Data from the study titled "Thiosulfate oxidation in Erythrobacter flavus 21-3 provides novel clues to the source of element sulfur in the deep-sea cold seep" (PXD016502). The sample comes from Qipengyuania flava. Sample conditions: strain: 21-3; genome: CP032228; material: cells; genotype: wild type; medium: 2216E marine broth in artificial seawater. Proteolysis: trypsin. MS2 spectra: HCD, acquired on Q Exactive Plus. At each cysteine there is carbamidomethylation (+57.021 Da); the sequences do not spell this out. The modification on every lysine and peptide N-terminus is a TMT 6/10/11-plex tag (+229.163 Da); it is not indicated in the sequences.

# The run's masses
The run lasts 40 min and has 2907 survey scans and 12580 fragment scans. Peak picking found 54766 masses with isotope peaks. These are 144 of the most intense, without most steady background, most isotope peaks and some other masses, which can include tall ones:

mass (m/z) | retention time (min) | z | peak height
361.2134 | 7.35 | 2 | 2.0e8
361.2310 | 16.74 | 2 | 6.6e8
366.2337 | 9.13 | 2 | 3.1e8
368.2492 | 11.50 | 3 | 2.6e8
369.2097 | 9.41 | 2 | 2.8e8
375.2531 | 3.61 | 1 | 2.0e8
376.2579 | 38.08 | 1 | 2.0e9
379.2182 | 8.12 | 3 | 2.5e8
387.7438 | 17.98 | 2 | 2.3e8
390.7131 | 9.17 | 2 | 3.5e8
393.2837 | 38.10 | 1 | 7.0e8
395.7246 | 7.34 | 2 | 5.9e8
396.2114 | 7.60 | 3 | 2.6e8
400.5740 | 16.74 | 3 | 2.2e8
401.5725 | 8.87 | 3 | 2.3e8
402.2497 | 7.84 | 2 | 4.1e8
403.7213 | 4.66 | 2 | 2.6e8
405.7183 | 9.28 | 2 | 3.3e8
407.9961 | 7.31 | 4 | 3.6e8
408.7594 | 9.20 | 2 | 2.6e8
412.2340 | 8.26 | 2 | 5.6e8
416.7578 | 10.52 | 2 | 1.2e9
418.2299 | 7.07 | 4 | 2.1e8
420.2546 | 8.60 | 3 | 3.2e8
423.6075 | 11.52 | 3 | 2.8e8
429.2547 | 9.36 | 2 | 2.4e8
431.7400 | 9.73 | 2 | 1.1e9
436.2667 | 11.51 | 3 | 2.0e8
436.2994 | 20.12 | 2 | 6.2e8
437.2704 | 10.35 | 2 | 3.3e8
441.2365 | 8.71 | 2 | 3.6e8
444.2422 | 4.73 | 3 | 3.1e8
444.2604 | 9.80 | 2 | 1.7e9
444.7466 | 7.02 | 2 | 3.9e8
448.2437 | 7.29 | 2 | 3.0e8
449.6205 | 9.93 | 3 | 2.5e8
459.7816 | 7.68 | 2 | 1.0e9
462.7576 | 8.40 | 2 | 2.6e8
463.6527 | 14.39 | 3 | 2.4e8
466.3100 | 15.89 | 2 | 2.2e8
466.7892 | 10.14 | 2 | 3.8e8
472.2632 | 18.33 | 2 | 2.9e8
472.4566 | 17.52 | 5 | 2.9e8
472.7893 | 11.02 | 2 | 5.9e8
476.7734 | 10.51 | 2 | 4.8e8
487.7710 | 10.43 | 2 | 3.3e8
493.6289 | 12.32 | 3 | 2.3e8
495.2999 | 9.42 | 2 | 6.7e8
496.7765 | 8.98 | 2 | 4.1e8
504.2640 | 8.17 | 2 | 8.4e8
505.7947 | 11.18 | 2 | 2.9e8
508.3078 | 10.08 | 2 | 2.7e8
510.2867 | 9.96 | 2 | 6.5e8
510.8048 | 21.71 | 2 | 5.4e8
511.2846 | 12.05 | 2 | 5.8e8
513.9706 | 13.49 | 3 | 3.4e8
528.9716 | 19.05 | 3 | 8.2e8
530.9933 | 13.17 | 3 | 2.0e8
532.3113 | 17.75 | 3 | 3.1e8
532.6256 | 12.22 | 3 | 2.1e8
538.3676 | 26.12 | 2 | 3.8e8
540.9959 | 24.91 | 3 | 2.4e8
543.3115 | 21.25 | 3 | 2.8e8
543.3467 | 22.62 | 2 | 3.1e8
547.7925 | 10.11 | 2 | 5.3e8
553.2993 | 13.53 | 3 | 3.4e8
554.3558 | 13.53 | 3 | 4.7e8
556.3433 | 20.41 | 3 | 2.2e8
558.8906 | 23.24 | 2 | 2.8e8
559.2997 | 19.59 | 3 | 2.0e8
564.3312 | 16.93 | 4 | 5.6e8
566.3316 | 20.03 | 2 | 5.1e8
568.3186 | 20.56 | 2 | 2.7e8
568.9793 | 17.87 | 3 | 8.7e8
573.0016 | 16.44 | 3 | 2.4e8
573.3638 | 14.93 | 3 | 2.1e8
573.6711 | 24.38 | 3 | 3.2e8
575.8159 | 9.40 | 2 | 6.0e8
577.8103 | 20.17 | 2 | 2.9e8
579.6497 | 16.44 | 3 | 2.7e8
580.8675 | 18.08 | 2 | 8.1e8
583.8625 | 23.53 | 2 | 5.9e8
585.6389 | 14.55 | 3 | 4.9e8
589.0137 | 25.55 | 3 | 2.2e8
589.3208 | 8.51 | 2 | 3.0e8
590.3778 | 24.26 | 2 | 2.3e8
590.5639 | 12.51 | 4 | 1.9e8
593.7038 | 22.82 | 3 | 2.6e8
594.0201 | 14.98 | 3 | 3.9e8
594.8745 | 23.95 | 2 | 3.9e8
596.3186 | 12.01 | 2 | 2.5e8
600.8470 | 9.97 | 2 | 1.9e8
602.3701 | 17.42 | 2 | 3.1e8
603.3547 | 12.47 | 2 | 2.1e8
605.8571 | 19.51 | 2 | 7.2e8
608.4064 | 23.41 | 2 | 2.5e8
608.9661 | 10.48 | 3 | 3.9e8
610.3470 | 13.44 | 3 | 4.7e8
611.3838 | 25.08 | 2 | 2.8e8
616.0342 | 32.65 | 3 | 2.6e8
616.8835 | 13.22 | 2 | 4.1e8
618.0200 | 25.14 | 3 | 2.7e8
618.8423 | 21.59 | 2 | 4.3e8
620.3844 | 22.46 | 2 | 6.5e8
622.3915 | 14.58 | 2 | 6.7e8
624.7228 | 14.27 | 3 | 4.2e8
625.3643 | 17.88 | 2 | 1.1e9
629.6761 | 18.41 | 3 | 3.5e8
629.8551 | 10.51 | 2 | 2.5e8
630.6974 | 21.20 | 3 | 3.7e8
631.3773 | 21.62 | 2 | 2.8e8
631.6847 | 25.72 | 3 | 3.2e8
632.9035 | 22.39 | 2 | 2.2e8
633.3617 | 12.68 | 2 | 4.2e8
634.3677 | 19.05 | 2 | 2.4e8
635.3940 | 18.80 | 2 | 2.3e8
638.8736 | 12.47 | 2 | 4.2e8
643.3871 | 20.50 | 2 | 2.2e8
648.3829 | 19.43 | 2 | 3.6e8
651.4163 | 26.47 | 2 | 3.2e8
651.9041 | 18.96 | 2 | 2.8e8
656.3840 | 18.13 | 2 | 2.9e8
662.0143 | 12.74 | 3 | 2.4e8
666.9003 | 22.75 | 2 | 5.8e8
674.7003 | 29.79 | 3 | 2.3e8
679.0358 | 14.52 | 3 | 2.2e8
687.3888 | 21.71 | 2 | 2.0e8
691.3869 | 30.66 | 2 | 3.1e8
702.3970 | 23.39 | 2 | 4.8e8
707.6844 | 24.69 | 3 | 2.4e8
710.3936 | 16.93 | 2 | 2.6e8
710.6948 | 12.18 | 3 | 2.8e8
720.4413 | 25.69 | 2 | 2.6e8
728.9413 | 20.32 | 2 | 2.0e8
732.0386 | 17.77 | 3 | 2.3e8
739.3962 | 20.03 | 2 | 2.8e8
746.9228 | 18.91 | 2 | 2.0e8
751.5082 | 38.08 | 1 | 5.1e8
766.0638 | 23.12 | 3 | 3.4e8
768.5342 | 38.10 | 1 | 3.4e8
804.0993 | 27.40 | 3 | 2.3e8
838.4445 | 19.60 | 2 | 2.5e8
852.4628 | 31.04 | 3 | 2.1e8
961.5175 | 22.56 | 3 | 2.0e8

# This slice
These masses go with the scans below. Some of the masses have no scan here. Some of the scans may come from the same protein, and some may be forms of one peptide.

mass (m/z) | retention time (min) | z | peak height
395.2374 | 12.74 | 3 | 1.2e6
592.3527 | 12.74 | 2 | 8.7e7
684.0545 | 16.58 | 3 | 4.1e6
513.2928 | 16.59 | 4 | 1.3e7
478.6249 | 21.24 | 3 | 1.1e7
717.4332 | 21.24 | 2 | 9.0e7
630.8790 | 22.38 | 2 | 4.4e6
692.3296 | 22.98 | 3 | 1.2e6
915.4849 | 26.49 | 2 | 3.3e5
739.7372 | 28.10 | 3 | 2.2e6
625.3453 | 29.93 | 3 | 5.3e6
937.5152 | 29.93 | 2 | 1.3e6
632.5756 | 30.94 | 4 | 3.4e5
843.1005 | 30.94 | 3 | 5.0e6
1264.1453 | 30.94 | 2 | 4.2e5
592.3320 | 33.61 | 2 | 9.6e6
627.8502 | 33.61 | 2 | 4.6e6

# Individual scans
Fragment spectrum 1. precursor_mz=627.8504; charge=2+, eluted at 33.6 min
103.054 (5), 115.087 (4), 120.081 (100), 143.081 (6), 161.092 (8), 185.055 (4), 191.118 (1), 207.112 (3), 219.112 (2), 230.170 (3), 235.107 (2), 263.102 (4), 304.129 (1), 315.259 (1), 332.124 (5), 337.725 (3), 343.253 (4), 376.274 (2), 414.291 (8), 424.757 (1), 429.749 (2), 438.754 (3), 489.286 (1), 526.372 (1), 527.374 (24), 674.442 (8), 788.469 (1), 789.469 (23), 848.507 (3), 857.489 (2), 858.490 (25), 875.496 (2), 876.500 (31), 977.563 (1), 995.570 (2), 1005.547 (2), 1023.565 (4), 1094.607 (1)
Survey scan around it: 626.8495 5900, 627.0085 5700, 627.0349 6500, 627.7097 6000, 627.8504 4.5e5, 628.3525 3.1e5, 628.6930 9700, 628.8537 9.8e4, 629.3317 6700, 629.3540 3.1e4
Candidate: LALFDSFAAA (confidence 0.99)
Source protein: NUDIX domain-containing protein (D0Y83_14450, A0A222ETQ8, Qipengyuania flava)
Fragment ions:
* 161.092 = y2
* 343.253 = b1
* 414.291 = b2
* 527.374 = b3
* 674.442 = b4
* 789.469 = b5
* 876.500 = b6
* 1023.565 = b7
* 1094.607 = b8
* 143.081 = y2-H2O
* 858.490 = b6-H2O
* 315.259 = a1
* 848.507 = a6
* 995.570 = a7
* 191.118 = int FA-CO
* 207.112 = int SF-CO
* 219.112 = int FA
* 235.107 = int SF
* 263.102 = int FD
* 120.081 = immonium F
* 230.170 = intact tag

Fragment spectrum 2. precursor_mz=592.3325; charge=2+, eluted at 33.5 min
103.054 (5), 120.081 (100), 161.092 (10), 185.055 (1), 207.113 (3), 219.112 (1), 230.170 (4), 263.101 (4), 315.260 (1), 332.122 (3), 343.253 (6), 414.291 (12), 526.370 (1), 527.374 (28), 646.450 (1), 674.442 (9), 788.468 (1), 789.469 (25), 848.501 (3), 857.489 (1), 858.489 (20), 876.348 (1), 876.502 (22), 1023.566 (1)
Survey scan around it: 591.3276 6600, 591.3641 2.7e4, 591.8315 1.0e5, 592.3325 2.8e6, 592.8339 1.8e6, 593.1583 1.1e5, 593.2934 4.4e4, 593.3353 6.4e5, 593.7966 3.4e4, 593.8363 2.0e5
Against scan 1, this peptide measures about 71.04 Da lighter. The two peak together, so the shorter may have broken off the longer in the ion source. The peaks in common include that scan's b1, b2, b3, b4, b5, b6, b7 and y2.
Candidate: LALFDSFAA (confidence 0.99)
Source protein: NUDIX domain-containing protein (D0Y83_14450, A0A222ETQ8, Qipengyuania flava)
Fragment ions:
* 161.092 = y2
* 343.253 = b1
* 414.291 = b2
* 527.374 = b3
* 674.442 = b4
* 789.469 = b5
* 876.502 = b6
* 1023.566 = b7
* 858.489 = b6-H2O
* 315.260 = a1
* 646.450 = a4
* 848.501 = a6
* 219.112 = int FA
* 263.101 = int FD
* 120.081 = immonium F
* 230.170 = intact tag

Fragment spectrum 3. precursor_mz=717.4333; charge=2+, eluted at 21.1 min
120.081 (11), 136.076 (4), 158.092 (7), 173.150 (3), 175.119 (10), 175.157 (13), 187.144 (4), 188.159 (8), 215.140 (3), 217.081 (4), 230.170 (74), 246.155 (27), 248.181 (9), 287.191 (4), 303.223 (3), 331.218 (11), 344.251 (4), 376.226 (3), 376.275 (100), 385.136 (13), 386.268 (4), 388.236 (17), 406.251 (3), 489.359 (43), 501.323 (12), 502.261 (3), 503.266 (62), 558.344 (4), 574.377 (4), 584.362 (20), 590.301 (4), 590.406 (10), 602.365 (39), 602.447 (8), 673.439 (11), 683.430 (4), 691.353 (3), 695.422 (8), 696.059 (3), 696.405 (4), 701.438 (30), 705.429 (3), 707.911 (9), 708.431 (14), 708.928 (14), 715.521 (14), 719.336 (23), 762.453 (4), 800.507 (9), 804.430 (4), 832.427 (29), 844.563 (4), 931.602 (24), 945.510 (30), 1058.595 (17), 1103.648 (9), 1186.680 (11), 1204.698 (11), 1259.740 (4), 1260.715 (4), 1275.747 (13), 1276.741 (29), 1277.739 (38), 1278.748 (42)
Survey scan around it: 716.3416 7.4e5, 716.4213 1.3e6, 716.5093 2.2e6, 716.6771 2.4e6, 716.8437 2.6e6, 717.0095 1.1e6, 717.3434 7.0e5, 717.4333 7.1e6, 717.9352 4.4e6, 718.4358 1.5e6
Candidate: TGDSELLLK (confidence 0.99)
Source protein: Peptidase S9 (ptrB, A0A3T1CFF7, Qipengyuania flava)
Fragment ions:
* 376.275 = y1
* 489.359 = y2
* 602.447 = y3
* 715.521 = y4
* 844.563 = y5
* 931.602 = y6
* 1103.648 = y8
* 331.218 = b1
* 388.236 = b2
* 503.266 = b3
* 590.301 = b4
* 719.336 = b5
* 832.427 = b6
* 945.510 = b7
* 1058.595 = b8
* 303.223 = a1
* 804.430 = a6
* 708.431 = prec-H2O(2+)
* 708.928 = prec-NH3(2+)
* 217.081 = int SE
* 230.170 = intact tag

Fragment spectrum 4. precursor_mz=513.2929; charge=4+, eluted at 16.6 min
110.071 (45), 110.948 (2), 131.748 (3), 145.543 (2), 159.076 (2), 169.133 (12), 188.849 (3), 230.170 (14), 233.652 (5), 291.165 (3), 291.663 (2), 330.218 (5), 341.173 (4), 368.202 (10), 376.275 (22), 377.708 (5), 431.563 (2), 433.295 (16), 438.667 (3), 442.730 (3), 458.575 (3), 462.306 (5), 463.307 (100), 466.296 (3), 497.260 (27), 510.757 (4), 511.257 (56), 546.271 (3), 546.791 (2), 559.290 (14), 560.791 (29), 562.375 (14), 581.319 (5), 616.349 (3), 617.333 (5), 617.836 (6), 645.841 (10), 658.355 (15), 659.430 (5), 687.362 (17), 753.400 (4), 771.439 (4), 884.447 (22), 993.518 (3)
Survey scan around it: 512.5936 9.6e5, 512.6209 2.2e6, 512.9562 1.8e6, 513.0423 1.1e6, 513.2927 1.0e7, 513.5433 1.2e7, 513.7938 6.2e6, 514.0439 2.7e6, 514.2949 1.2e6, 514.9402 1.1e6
Candidate: VHDATMHVLGTPVSK (confidence 0.99)
Source protein: Peptidase S9 (ptrB, A0A3T1CFF7, Qipengyuania flava)
Fragment ions:
* 376.275 = y1
* 463.307 = y2
* 562.375 = y3
* 659.430 = y4
* 330.218 = y4(2+)
* 466.296 = b2
* 233.652 = b2(2+)
* 581.319 = b3
* 291.165 = b3(2+)
* 753.400 = b5
* 884.447 = b6
* 442.730 = b6(2+)
* 511.257 = b7(2+)
* 341.173 = b7(3+)
* 560.791 = b8(2+)
* 617.333 = b9(2+)
* 645.841 = b10(2+)
* 368.202 = b5-H2O(2+)
* 687.362 = b11-H2O(2+)
* 159.076 = int GT
* 110.071 = immonium H
* 230.170 = intact tag
* 617.836 = b9(2+)+i

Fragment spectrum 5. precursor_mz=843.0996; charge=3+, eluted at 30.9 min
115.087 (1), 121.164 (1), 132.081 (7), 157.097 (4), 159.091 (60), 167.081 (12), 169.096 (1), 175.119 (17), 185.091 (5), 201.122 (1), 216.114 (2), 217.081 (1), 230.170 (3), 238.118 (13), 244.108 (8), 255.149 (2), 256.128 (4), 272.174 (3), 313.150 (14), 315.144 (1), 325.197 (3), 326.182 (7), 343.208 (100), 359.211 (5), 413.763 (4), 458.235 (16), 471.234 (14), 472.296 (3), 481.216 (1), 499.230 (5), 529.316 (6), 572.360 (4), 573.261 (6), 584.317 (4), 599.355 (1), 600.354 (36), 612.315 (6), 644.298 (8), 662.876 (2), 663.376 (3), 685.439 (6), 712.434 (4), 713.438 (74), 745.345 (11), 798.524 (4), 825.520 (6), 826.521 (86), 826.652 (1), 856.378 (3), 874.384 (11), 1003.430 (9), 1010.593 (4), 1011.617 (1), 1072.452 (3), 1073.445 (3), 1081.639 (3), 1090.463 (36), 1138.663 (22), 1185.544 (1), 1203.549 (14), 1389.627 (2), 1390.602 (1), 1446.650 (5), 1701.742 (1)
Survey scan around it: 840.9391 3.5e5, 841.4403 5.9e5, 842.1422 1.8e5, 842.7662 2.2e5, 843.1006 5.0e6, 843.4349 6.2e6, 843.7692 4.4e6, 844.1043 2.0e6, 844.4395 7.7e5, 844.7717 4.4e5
Candidate: ELGALLPSAGWLSEETADDPAR (confidence 0.99)
Source protein: 3'(2'),5'-bisphosphate nucleotidase CysQ (EKJ_02970, A0A3T1CEN6, Qipengyuania flava)
Fragment ions:
* 175.119 = y1
* 343.208 = y3
* 458.235 = y4
* 573.261 = y5
* 644.298 = y6
* 745.345 = y7
* 874.384 = y8
* 1003.430 = y9
* 1090.463 = y10
* 1203.549 = y11
* 1389.627 = y12
* 1446.650 = y13
* 359.211 = b1
* 472.296 = b2
* 529.316 = b3
* 600.354 = b4
* 713.438 = b5
* 826.521 = b6
* 1081.639 = b9
* 1138.663 = b10
* 325.197 = y3-H2O
* 326.182 = y3-NH3
* 856.378 = y8-H2O
* 1072.452 = y10-H2O
* 1073.445 = y10-NH3
* 1185.544 = y11-H2O
* 572.360 = a4
* 685.439 = a5
* 798.524 = a6
* 157.097 = int PS-CO
* 167.081 = int PS-H2O
* 169.096 = int PA
* 185.091 = int PS
* 201.122 = int LS
* 216.114 = int GW-CO
* 217.081 = int SE
* 238.118 = int PSA-H2O
* 244.108 = int GW
* 256.128 = int PSA
* 313.150 = int PSAG
* 315.144 = int AGW
* 499.230 = int PSAGW
* 612.315 = int PSAGWL
* 159.091 = immonium W
* 230.170 = intact tag

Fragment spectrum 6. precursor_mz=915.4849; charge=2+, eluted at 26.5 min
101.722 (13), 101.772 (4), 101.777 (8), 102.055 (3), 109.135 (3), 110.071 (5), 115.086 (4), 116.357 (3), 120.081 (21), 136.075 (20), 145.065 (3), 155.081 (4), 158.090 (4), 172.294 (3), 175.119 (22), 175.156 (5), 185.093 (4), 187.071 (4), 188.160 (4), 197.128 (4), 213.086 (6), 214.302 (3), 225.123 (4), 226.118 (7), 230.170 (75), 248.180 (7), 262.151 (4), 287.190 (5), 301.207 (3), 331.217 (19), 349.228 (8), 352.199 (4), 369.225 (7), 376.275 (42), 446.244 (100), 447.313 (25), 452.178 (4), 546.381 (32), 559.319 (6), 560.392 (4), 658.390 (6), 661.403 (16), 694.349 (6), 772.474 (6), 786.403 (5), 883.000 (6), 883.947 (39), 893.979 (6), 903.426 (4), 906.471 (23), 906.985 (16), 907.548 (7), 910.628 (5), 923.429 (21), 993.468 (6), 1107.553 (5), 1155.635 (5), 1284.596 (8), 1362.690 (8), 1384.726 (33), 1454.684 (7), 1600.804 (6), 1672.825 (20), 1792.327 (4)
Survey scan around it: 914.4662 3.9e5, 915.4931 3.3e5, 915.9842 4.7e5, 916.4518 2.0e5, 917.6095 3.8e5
Candidate: TN(+0.98)TFNDFVDVAK (confidence 0.99)
Source protein: Peptidase S9 (ptrB, A0A3T1CFF7, Qipengyuania flava)
Fragment ions:
* 376.275 = y1
* 447.313 = y2
* 546.381 = y3
* 661.403 = y4
* 907.548 = y6
* 1384.726 = y10
* 331.217 = b1
* 446.244 = b2
* 923.429 = b6
* 1284.596 = b9
* 1454.684 = b11
* 906.471 = prec-H2O(2+)
* 120.081 = immonium F
* 230.170 = intact tag

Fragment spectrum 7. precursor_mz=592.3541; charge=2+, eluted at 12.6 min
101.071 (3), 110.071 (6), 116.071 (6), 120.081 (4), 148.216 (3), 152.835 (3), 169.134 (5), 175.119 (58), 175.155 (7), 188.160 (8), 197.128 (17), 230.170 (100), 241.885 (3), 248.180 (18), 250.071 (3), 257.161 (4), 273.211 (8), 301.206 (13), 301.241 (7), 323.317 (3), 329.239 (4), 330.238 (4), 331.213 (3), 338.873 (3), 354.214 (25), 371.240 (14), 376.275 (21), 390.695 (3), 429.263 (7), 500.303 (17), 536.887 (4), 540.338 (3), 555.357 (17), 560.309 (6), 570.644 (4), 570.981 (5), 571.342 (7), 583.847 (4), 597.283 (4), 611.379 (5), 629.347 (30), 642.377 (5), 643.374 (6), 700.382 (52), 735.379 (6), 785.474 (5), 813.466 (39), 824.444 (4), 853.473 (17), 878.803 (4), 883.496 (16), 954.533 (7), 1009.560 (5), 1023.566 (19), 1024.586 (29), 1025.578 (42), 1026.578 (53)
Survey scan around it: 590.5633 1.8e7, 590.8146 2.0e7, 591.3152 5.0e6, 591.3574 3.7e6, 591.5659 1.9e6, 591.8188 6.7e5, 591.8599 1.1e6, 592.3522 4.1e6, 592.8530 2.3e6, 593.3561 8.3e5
Candidate: AQAEAIPVR (confidence 0.99)
Source protein: NUDIX domain-containing protein (D0Y83_14450, A0A222ETQ8, Qipengyuania flava)
Fragment ions:
* 175.119 = y1
* 371.240 = y3
* 555.357 = y5
* 883.496 = y8
* 301.206 = b1
* 429.263 = b2
* 500.303 = b3
* 629.347 = b4
* 700.382 = b5
* 813.466 = b6
* 257.161 = y2-NH3
* 354.214 = y3-NH3
* 273.211 = a1
* 785.474 = a6
* 101.071 = immonium Q
* 230.170 = intact tag

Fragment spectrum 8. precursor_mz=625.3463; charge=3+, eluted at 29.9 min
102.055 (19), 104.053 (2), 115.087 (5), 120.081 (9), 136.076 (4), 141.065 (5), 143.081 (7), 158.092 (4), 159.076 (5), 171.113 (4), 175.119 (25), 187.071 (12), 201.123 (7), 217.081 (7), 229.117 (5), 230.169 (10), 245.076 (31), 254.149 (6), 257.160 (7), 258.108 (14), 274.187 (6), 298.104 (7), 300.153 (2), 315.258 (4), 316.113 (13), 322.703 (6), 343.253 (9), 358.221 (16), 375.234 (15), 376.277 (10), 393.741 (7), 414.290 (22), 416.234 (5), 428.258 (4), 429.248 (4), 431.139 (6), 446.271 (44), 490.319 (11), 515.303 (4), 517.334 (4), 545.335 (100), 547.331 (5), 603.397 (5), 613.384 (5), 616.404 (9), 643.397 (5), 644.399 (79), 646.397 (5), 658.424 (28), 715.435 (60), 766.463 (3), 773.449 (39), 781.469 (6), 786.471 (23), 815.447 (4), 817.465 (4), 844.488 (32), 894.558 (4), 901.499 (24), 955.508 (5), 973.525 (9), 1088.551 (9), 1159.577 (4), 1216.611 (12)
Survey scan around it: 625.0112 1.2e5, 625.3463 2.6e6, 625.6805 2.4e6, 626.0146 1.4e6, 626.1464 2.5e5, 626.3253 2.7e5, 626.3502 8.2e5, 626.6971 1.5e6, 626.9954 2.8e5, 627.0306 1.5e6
Candidate: IAMVAADEADLVATVR (confidence 0.99)
Source protein: 3'(2'),5'-bisphosphate nucleotidase CysQ (EKJ_02970, A0A3T1CEN6, Qipengyuania flava)
Fragment ions:
* 175.119 = y1
* 274.187 = y2
* 375.234 = y3
* 446.271 = y4
* 658.424 = y6
* 773.449 = y7
* 844.488 = y8
* 973.525 = y9
* 1088.551 = y10
* 343.253 = b1
* 414.290 = b2
* 545.335 = b3
* 644.399 = b4
* 715.435 = b5
* 786.471 = b6
* 901.499 = b7
* 1216.611 = b10
* 158.092 = y1-NH3
* 257.160 = y2-NH3
* 428.258 = y4-H2O
* 429.248 = y4-NH3
* 955.508 = y9-H2O
* 315.258 = a1
* 517.334 = a3
* 616.404 = a4
* 115.087 = int AA-CO
* 143.081 = int AA
* 159.076 = int AD-CO
* 171.113 = int VA
* 187.071 = int AD
* 201.123 = int TV
* 217.081 = int DE-CO
* 229.117 = int DL
* 245.076 = int DE
* 258.108 = int AAD
* 298.104 = int ADE-H2O
* 300.153 = int ADL
* 316.113 = int ADE
* 431.139 = int DEAD
* 102.055 = immonium E
* 104.053 = immonium M
* 230.169 = intact tag

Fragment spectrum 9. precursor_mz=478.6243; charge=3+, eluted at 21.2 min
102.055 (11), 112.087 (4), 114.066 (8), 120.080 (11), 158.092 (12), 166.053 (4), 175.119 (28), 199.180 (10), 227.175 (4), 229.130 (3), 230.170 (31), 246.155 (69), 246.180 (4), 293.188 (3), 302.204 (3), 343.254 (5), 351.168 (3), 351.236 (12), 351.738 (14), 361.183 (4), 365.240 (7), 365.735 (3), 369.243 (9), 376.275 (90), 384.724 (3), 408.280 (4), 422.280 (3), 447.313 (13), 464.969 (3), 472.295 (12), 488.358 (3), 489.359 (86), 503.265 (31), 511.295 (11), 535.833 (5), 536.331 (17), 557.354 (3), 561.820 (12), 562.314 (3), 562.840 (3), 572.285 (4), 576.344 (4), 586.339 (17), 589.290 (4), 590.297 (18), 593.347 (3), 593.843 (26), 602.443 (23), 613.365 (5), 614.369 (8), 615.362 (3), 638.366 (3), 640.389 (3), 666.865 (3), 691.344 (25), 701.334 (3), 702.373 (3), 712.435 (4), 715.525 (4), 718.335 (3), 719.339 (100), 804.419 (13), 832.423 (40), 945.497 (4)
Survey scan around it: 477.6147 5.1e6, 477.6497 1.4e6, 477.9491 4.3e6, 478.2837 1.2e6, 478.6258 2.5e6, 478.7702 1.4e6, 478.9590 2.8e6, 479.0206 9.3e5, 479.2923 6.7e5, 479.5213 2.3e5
The same neutral mass as scan 3, in a different charge state and at about the same time. Shared peaks include that scan's b3, b4, b5, b6, y1, y2, y3 and y4.
Candidate: TGDSELLLK (confidence 0.99)
Source protein: Peptidase S9 (ptrB, A0A3T1CFF7, Qipengyuania flava)
Fragment ions:
* 376.275 = y1
* 489.359 = y2
* 602.443 = y3
* 715.525 = y4
* 503.265 = b3
* 590.297 = b4
* 719.339 = b5
* 832.423 = b6
* 572.285 = b4-H2O
* 701.334 = b5-H2O
* 691.344 = a5
* 199.180 = int LL-CO
* 227.175 = int LL
* 102.055 = immonium E
* 230.170 = intact tag

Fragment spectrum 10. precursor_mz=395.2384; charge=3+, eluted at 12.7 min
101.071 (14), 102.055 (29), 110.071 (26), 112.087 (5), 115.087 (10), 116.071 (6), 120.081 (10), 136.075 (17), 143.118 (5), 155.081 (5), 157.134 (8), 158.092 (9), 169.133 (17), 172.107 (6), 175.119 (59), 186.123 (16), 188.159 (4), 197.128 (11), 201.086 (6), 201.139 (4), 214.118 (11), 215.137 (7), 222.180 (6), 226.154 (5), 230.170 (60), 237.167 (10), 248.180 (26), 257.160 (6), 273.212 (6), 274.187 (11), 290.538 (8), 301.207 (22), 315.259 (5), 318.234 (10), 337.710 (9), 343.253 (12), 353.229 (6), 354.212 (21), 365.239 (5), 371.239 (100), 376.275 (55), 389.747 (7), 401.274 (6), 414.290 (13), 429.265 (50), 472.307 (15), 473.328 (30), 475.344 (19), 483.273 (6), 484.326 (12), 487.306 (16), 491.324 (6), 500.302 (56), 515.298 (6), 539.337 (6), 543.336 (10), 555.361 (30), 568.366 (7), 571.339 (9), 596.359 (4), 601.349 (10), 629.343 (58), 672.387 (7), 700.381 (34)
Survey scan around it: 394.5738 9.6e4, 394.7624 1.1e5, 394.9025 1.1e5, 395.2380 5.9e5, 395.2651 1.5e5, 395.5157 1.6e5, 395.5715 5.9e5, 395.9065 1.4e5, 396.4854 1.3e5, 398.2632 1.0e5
Same neutral mass as scan 7, in a different charge state and at about the same time. The peaks in common include scan 7's b1, b2, b3, b4, b5, y1, y3 and y5.
Candidate: AQAEAIPVR (confidence 0.99)
Source protein: NUDIX domain-containing protein (D0Y83_14450, A0A222ETQ8, Qipengyuania flava)
Fragment ions:
* 175.119 = y1
* 274.187 = y2
* 371.239 = y3
* 186.123 = y3(2+)
* 484.326 = y4
* 555.361 = y5
* 301.207 = b1
* 429.265 = b2
* 500.302 = b3
* 629.343 = b4
* 700.381 = b5
* 158.092 = y1-NH3
* 257.160 = y2-NH3
* 353.229 = y3-H2O
* 354.212 = y3-NH3
* 483.273 = b3-NH3
* 273.212 = a1
* 401.274 = a2
* 472.307 = a3
* 601.349 = a4
* 672.387 = a5
* 169.133 = int PV-CO
* 197.128 = int PV
* 201.086 = int AE
* 101.071 = immonium Q
* 102.055 = immonium E
* 112.087 = immonium R-NH3
* 230.170 = intact tag

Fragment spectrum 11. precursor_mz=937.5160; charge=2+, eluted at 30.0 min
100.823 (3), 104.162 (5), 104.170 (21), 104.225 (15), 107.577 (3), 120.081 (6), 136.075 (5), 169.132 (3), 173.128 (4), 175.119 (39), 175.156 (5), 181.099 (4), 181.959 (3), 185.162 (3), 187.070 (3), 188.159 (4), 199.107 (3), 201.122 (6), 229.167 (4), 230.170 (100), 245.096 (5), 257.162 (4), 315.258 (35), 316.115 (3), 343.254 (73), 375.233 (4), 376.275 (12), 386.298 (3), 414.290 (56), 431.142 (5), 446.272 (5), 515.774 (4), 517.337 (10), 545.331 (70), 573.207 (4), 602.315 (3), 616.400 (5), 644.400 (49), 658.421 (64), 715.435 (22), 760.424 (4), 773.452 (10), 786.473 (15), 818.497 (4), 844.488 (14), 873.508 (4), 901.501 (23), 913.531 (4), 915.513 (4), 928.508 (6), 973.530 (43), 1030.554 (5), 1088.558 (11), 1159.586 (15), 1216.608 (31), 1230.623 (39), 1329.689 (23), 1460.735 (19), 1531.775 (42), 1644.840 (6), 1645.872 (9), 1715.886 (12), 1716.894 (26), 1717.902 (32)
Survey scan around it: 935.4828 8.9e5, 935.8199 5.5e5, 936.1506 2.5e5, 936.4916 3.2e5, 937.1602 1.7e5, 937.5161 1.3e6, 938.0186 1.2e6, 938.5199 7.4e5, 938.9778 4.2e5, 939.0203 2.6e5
Same neutral mass as scan 8, at another charge and at about the same time. The peaks in common include that scan's y1, y3, y4, y6, y7, y8, y9 and y10.
Candidate: IAMVAADEADLVATVR (confidence 0.99)
Source protein: 3'(2'),5'-bisphosphate nucleotidase CysQ (EKJ_02970, A0A3T1CEN6, Qipengyuania flava)
Fragment ions:
* 175.119 = y1
* 375.233 = y3
* 446.272 = y4
* 658.421 = y6
* 773.452 = y7
* 844.488 = y8
* 973.530 = y9
* 1088.558 = y10
* 1159.586 = y11
* 1230.623 = y12
* 1460.735 = y14
* 1531.775 = y15
* 343.254 = b1
* 414.290 = b2
* 545.331 = b3
* 644.400 = b4
* 715.435 = b5
* 786.473 = b6
* 901.501 = b7
* 1216.608 = b10
* 1329.689 = b11
* 257.162 = y2-NH3
* 315.258 = a1
* 386.298 = a2
* 517.337 = a3
* 616.400 = a4
* 873.508 = a7
* 928.508 = prec-H2O(2+)
* 173.128 = int TV-CO
* 187.070 = int AD
* 201.122 = int TV
* 316.115 = int ADE
* 431.142 = int DEAD
* 230.170 = intact tag

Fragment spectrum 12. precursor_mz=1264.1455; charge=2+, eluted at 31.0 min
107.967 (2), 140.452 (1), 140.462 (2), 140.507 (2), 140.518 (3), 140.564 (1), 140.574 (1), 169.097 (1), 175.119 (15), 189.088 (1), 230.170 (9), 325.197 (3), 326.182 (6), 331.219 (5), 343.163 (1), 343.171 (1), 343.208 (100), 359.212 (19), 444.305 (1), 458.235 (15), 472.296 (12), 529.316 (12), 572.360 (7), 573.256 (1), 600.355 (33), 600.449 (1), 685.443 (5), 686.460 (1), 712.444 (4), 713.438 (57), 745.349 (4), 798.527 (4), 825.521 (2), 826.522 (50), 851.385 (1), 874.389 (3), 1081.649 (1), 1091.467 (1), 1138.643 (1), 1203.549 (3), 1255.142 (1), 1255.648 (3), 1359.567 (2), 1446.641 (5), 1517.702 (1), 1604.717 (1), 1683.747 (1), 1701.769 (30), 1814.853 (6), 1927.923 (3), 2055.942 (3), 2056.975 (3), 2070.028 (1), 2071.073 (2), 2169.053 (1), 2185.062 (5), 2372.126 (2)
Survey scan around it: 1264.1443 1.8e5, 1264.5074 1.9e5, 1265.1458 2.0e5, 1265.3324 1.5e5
Same neutral mass as scan 5, in a different charge state and at about the same time. The peaks in common include scan 5's y1, y3, y4, y5, y7, y8, y11 and y13.
Candidate: ELGALLPSAGWLSEETADDPAR (confidence 0.99)
Source protein: 3'(2'),5'-bisphosphate nucleotidase CysQ (EKJ_02970, A0A3T1CEN6, Qipengyuania flava)
Fragment ions:
* 175.119 = y1
* 343.208 = y3
* 458.235 = y4
* 573.256 = y5
* 745.349 = y7
* 874.389 = y8
* 1203.549 = y11
* 1446.641 = y13
* 1604.717 = y15
* 1701.769 = y16
* 851.385 = y16(2+)
* 1814.853 = y17
* 1927.923 = y18
* 359.212 = b1
* 472.296 = b2
* 529.316 = b3
* 600.355 = b4
* 713.438 = b5
* 826.522 = b6
* 1081.649 = b9
* 2185.062 = b19
* 325.197 = y3-H2O
* 326.182 = y3-NH3
* 1683.747 = y16-H2O
* 331.219 = a1
* 444.305 = a2
* 572.360 = a4
* 685.443 = a5
* 798.527 = a6
* 1255.142 = prec-H2O(2+)
* 169.097 = int PA
* 230.170 = intact tag
* 1255.648 = prec-H2O(2+)+i

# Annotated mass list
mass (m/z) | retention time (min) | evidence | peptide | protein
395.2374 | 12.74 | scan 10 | AQAEAIPVR | NUDIX domain-containing protein (A0A222ETQ8)
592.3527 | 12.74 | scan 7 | AQAEAIPVR | NUDIX domain-containing protein (A0A222ETQ8)
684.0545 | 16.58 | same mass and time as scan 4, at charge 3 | VHDATMHVLGTPVSK | ptrB
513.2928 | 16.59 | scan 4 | VHDATMHVLGTPVSK | ptrB
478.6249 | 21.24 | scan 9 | TGDSELLLK | ptrB
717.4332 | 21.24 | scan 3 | TGDSELLLK | ptrB
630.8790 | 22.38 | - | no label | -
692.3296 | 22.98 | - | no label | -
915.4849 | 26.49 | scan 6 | TN(+0.98)TFNDFVDVAK | ptrB
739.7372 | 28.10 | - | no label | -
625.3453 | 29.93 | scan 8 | IAMVAADEADLVATVR | 3'(2'),5'-bisphosphate nucleotidase CysQ (A0A3T1CEN6)
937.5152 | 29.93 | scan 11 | IAMVAADEADLVATVR | 3'(2'),5'-bisphosphate nucleotidase CysQ (A0A3T1CEN6)
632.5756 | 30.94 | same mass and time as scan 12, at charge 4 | ELGALLPSAGWLSEETADDPAR | 3'(2'),5'-bisphosphate nucleotidase CysQ (A0A3T1CEN6)
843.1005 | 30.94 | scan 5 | ELGALLPSAGWLSEETADDPAR | 3'(2'),5'-bisphosphate nucleotidase CysQ (A0A3T1CEN6)
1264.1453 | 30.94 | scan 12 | ELGALLPSAGWLSEETADDPAR | 3'(2'),5'-bisphosphate nucleotidase CysQ (A0A3T1CEN6)
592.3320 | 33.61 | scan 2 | LALFDSFAA | NUDIX domain-containing protein (A0A222ETQ8)
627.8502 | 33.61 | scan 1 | LALFDSFAAA | NUDIX domain-containing protein (A0A222ETQ8)

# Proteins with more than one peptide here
- Scans 1, 2, 7 and 10: 3 peptides of NUDIX domain-containing protein (D0Y83_14450, A0A222ETQ8, Qipengyuania flava). These scans cover residues 205-214 and 216-224 of its 260 residues.
- Scans 3, 4, 6 and 9: 3 peptides of Peptidase S9 (ptrB, A0A3T1CFF7, Qipengyuania flava). These scans cover residues 232-246, 537-548 and 673-681 of its 716 residues.
- Scans 5, 8, 11 and 12: 2 peptides of 3'(2'),5'-bisphosphate nucleotidase CysQ (EKJ_02970, A0A3T1CEN6, Qipengyuania flava). These scans cover residues 54-75 and 179-194 of its 259 residues.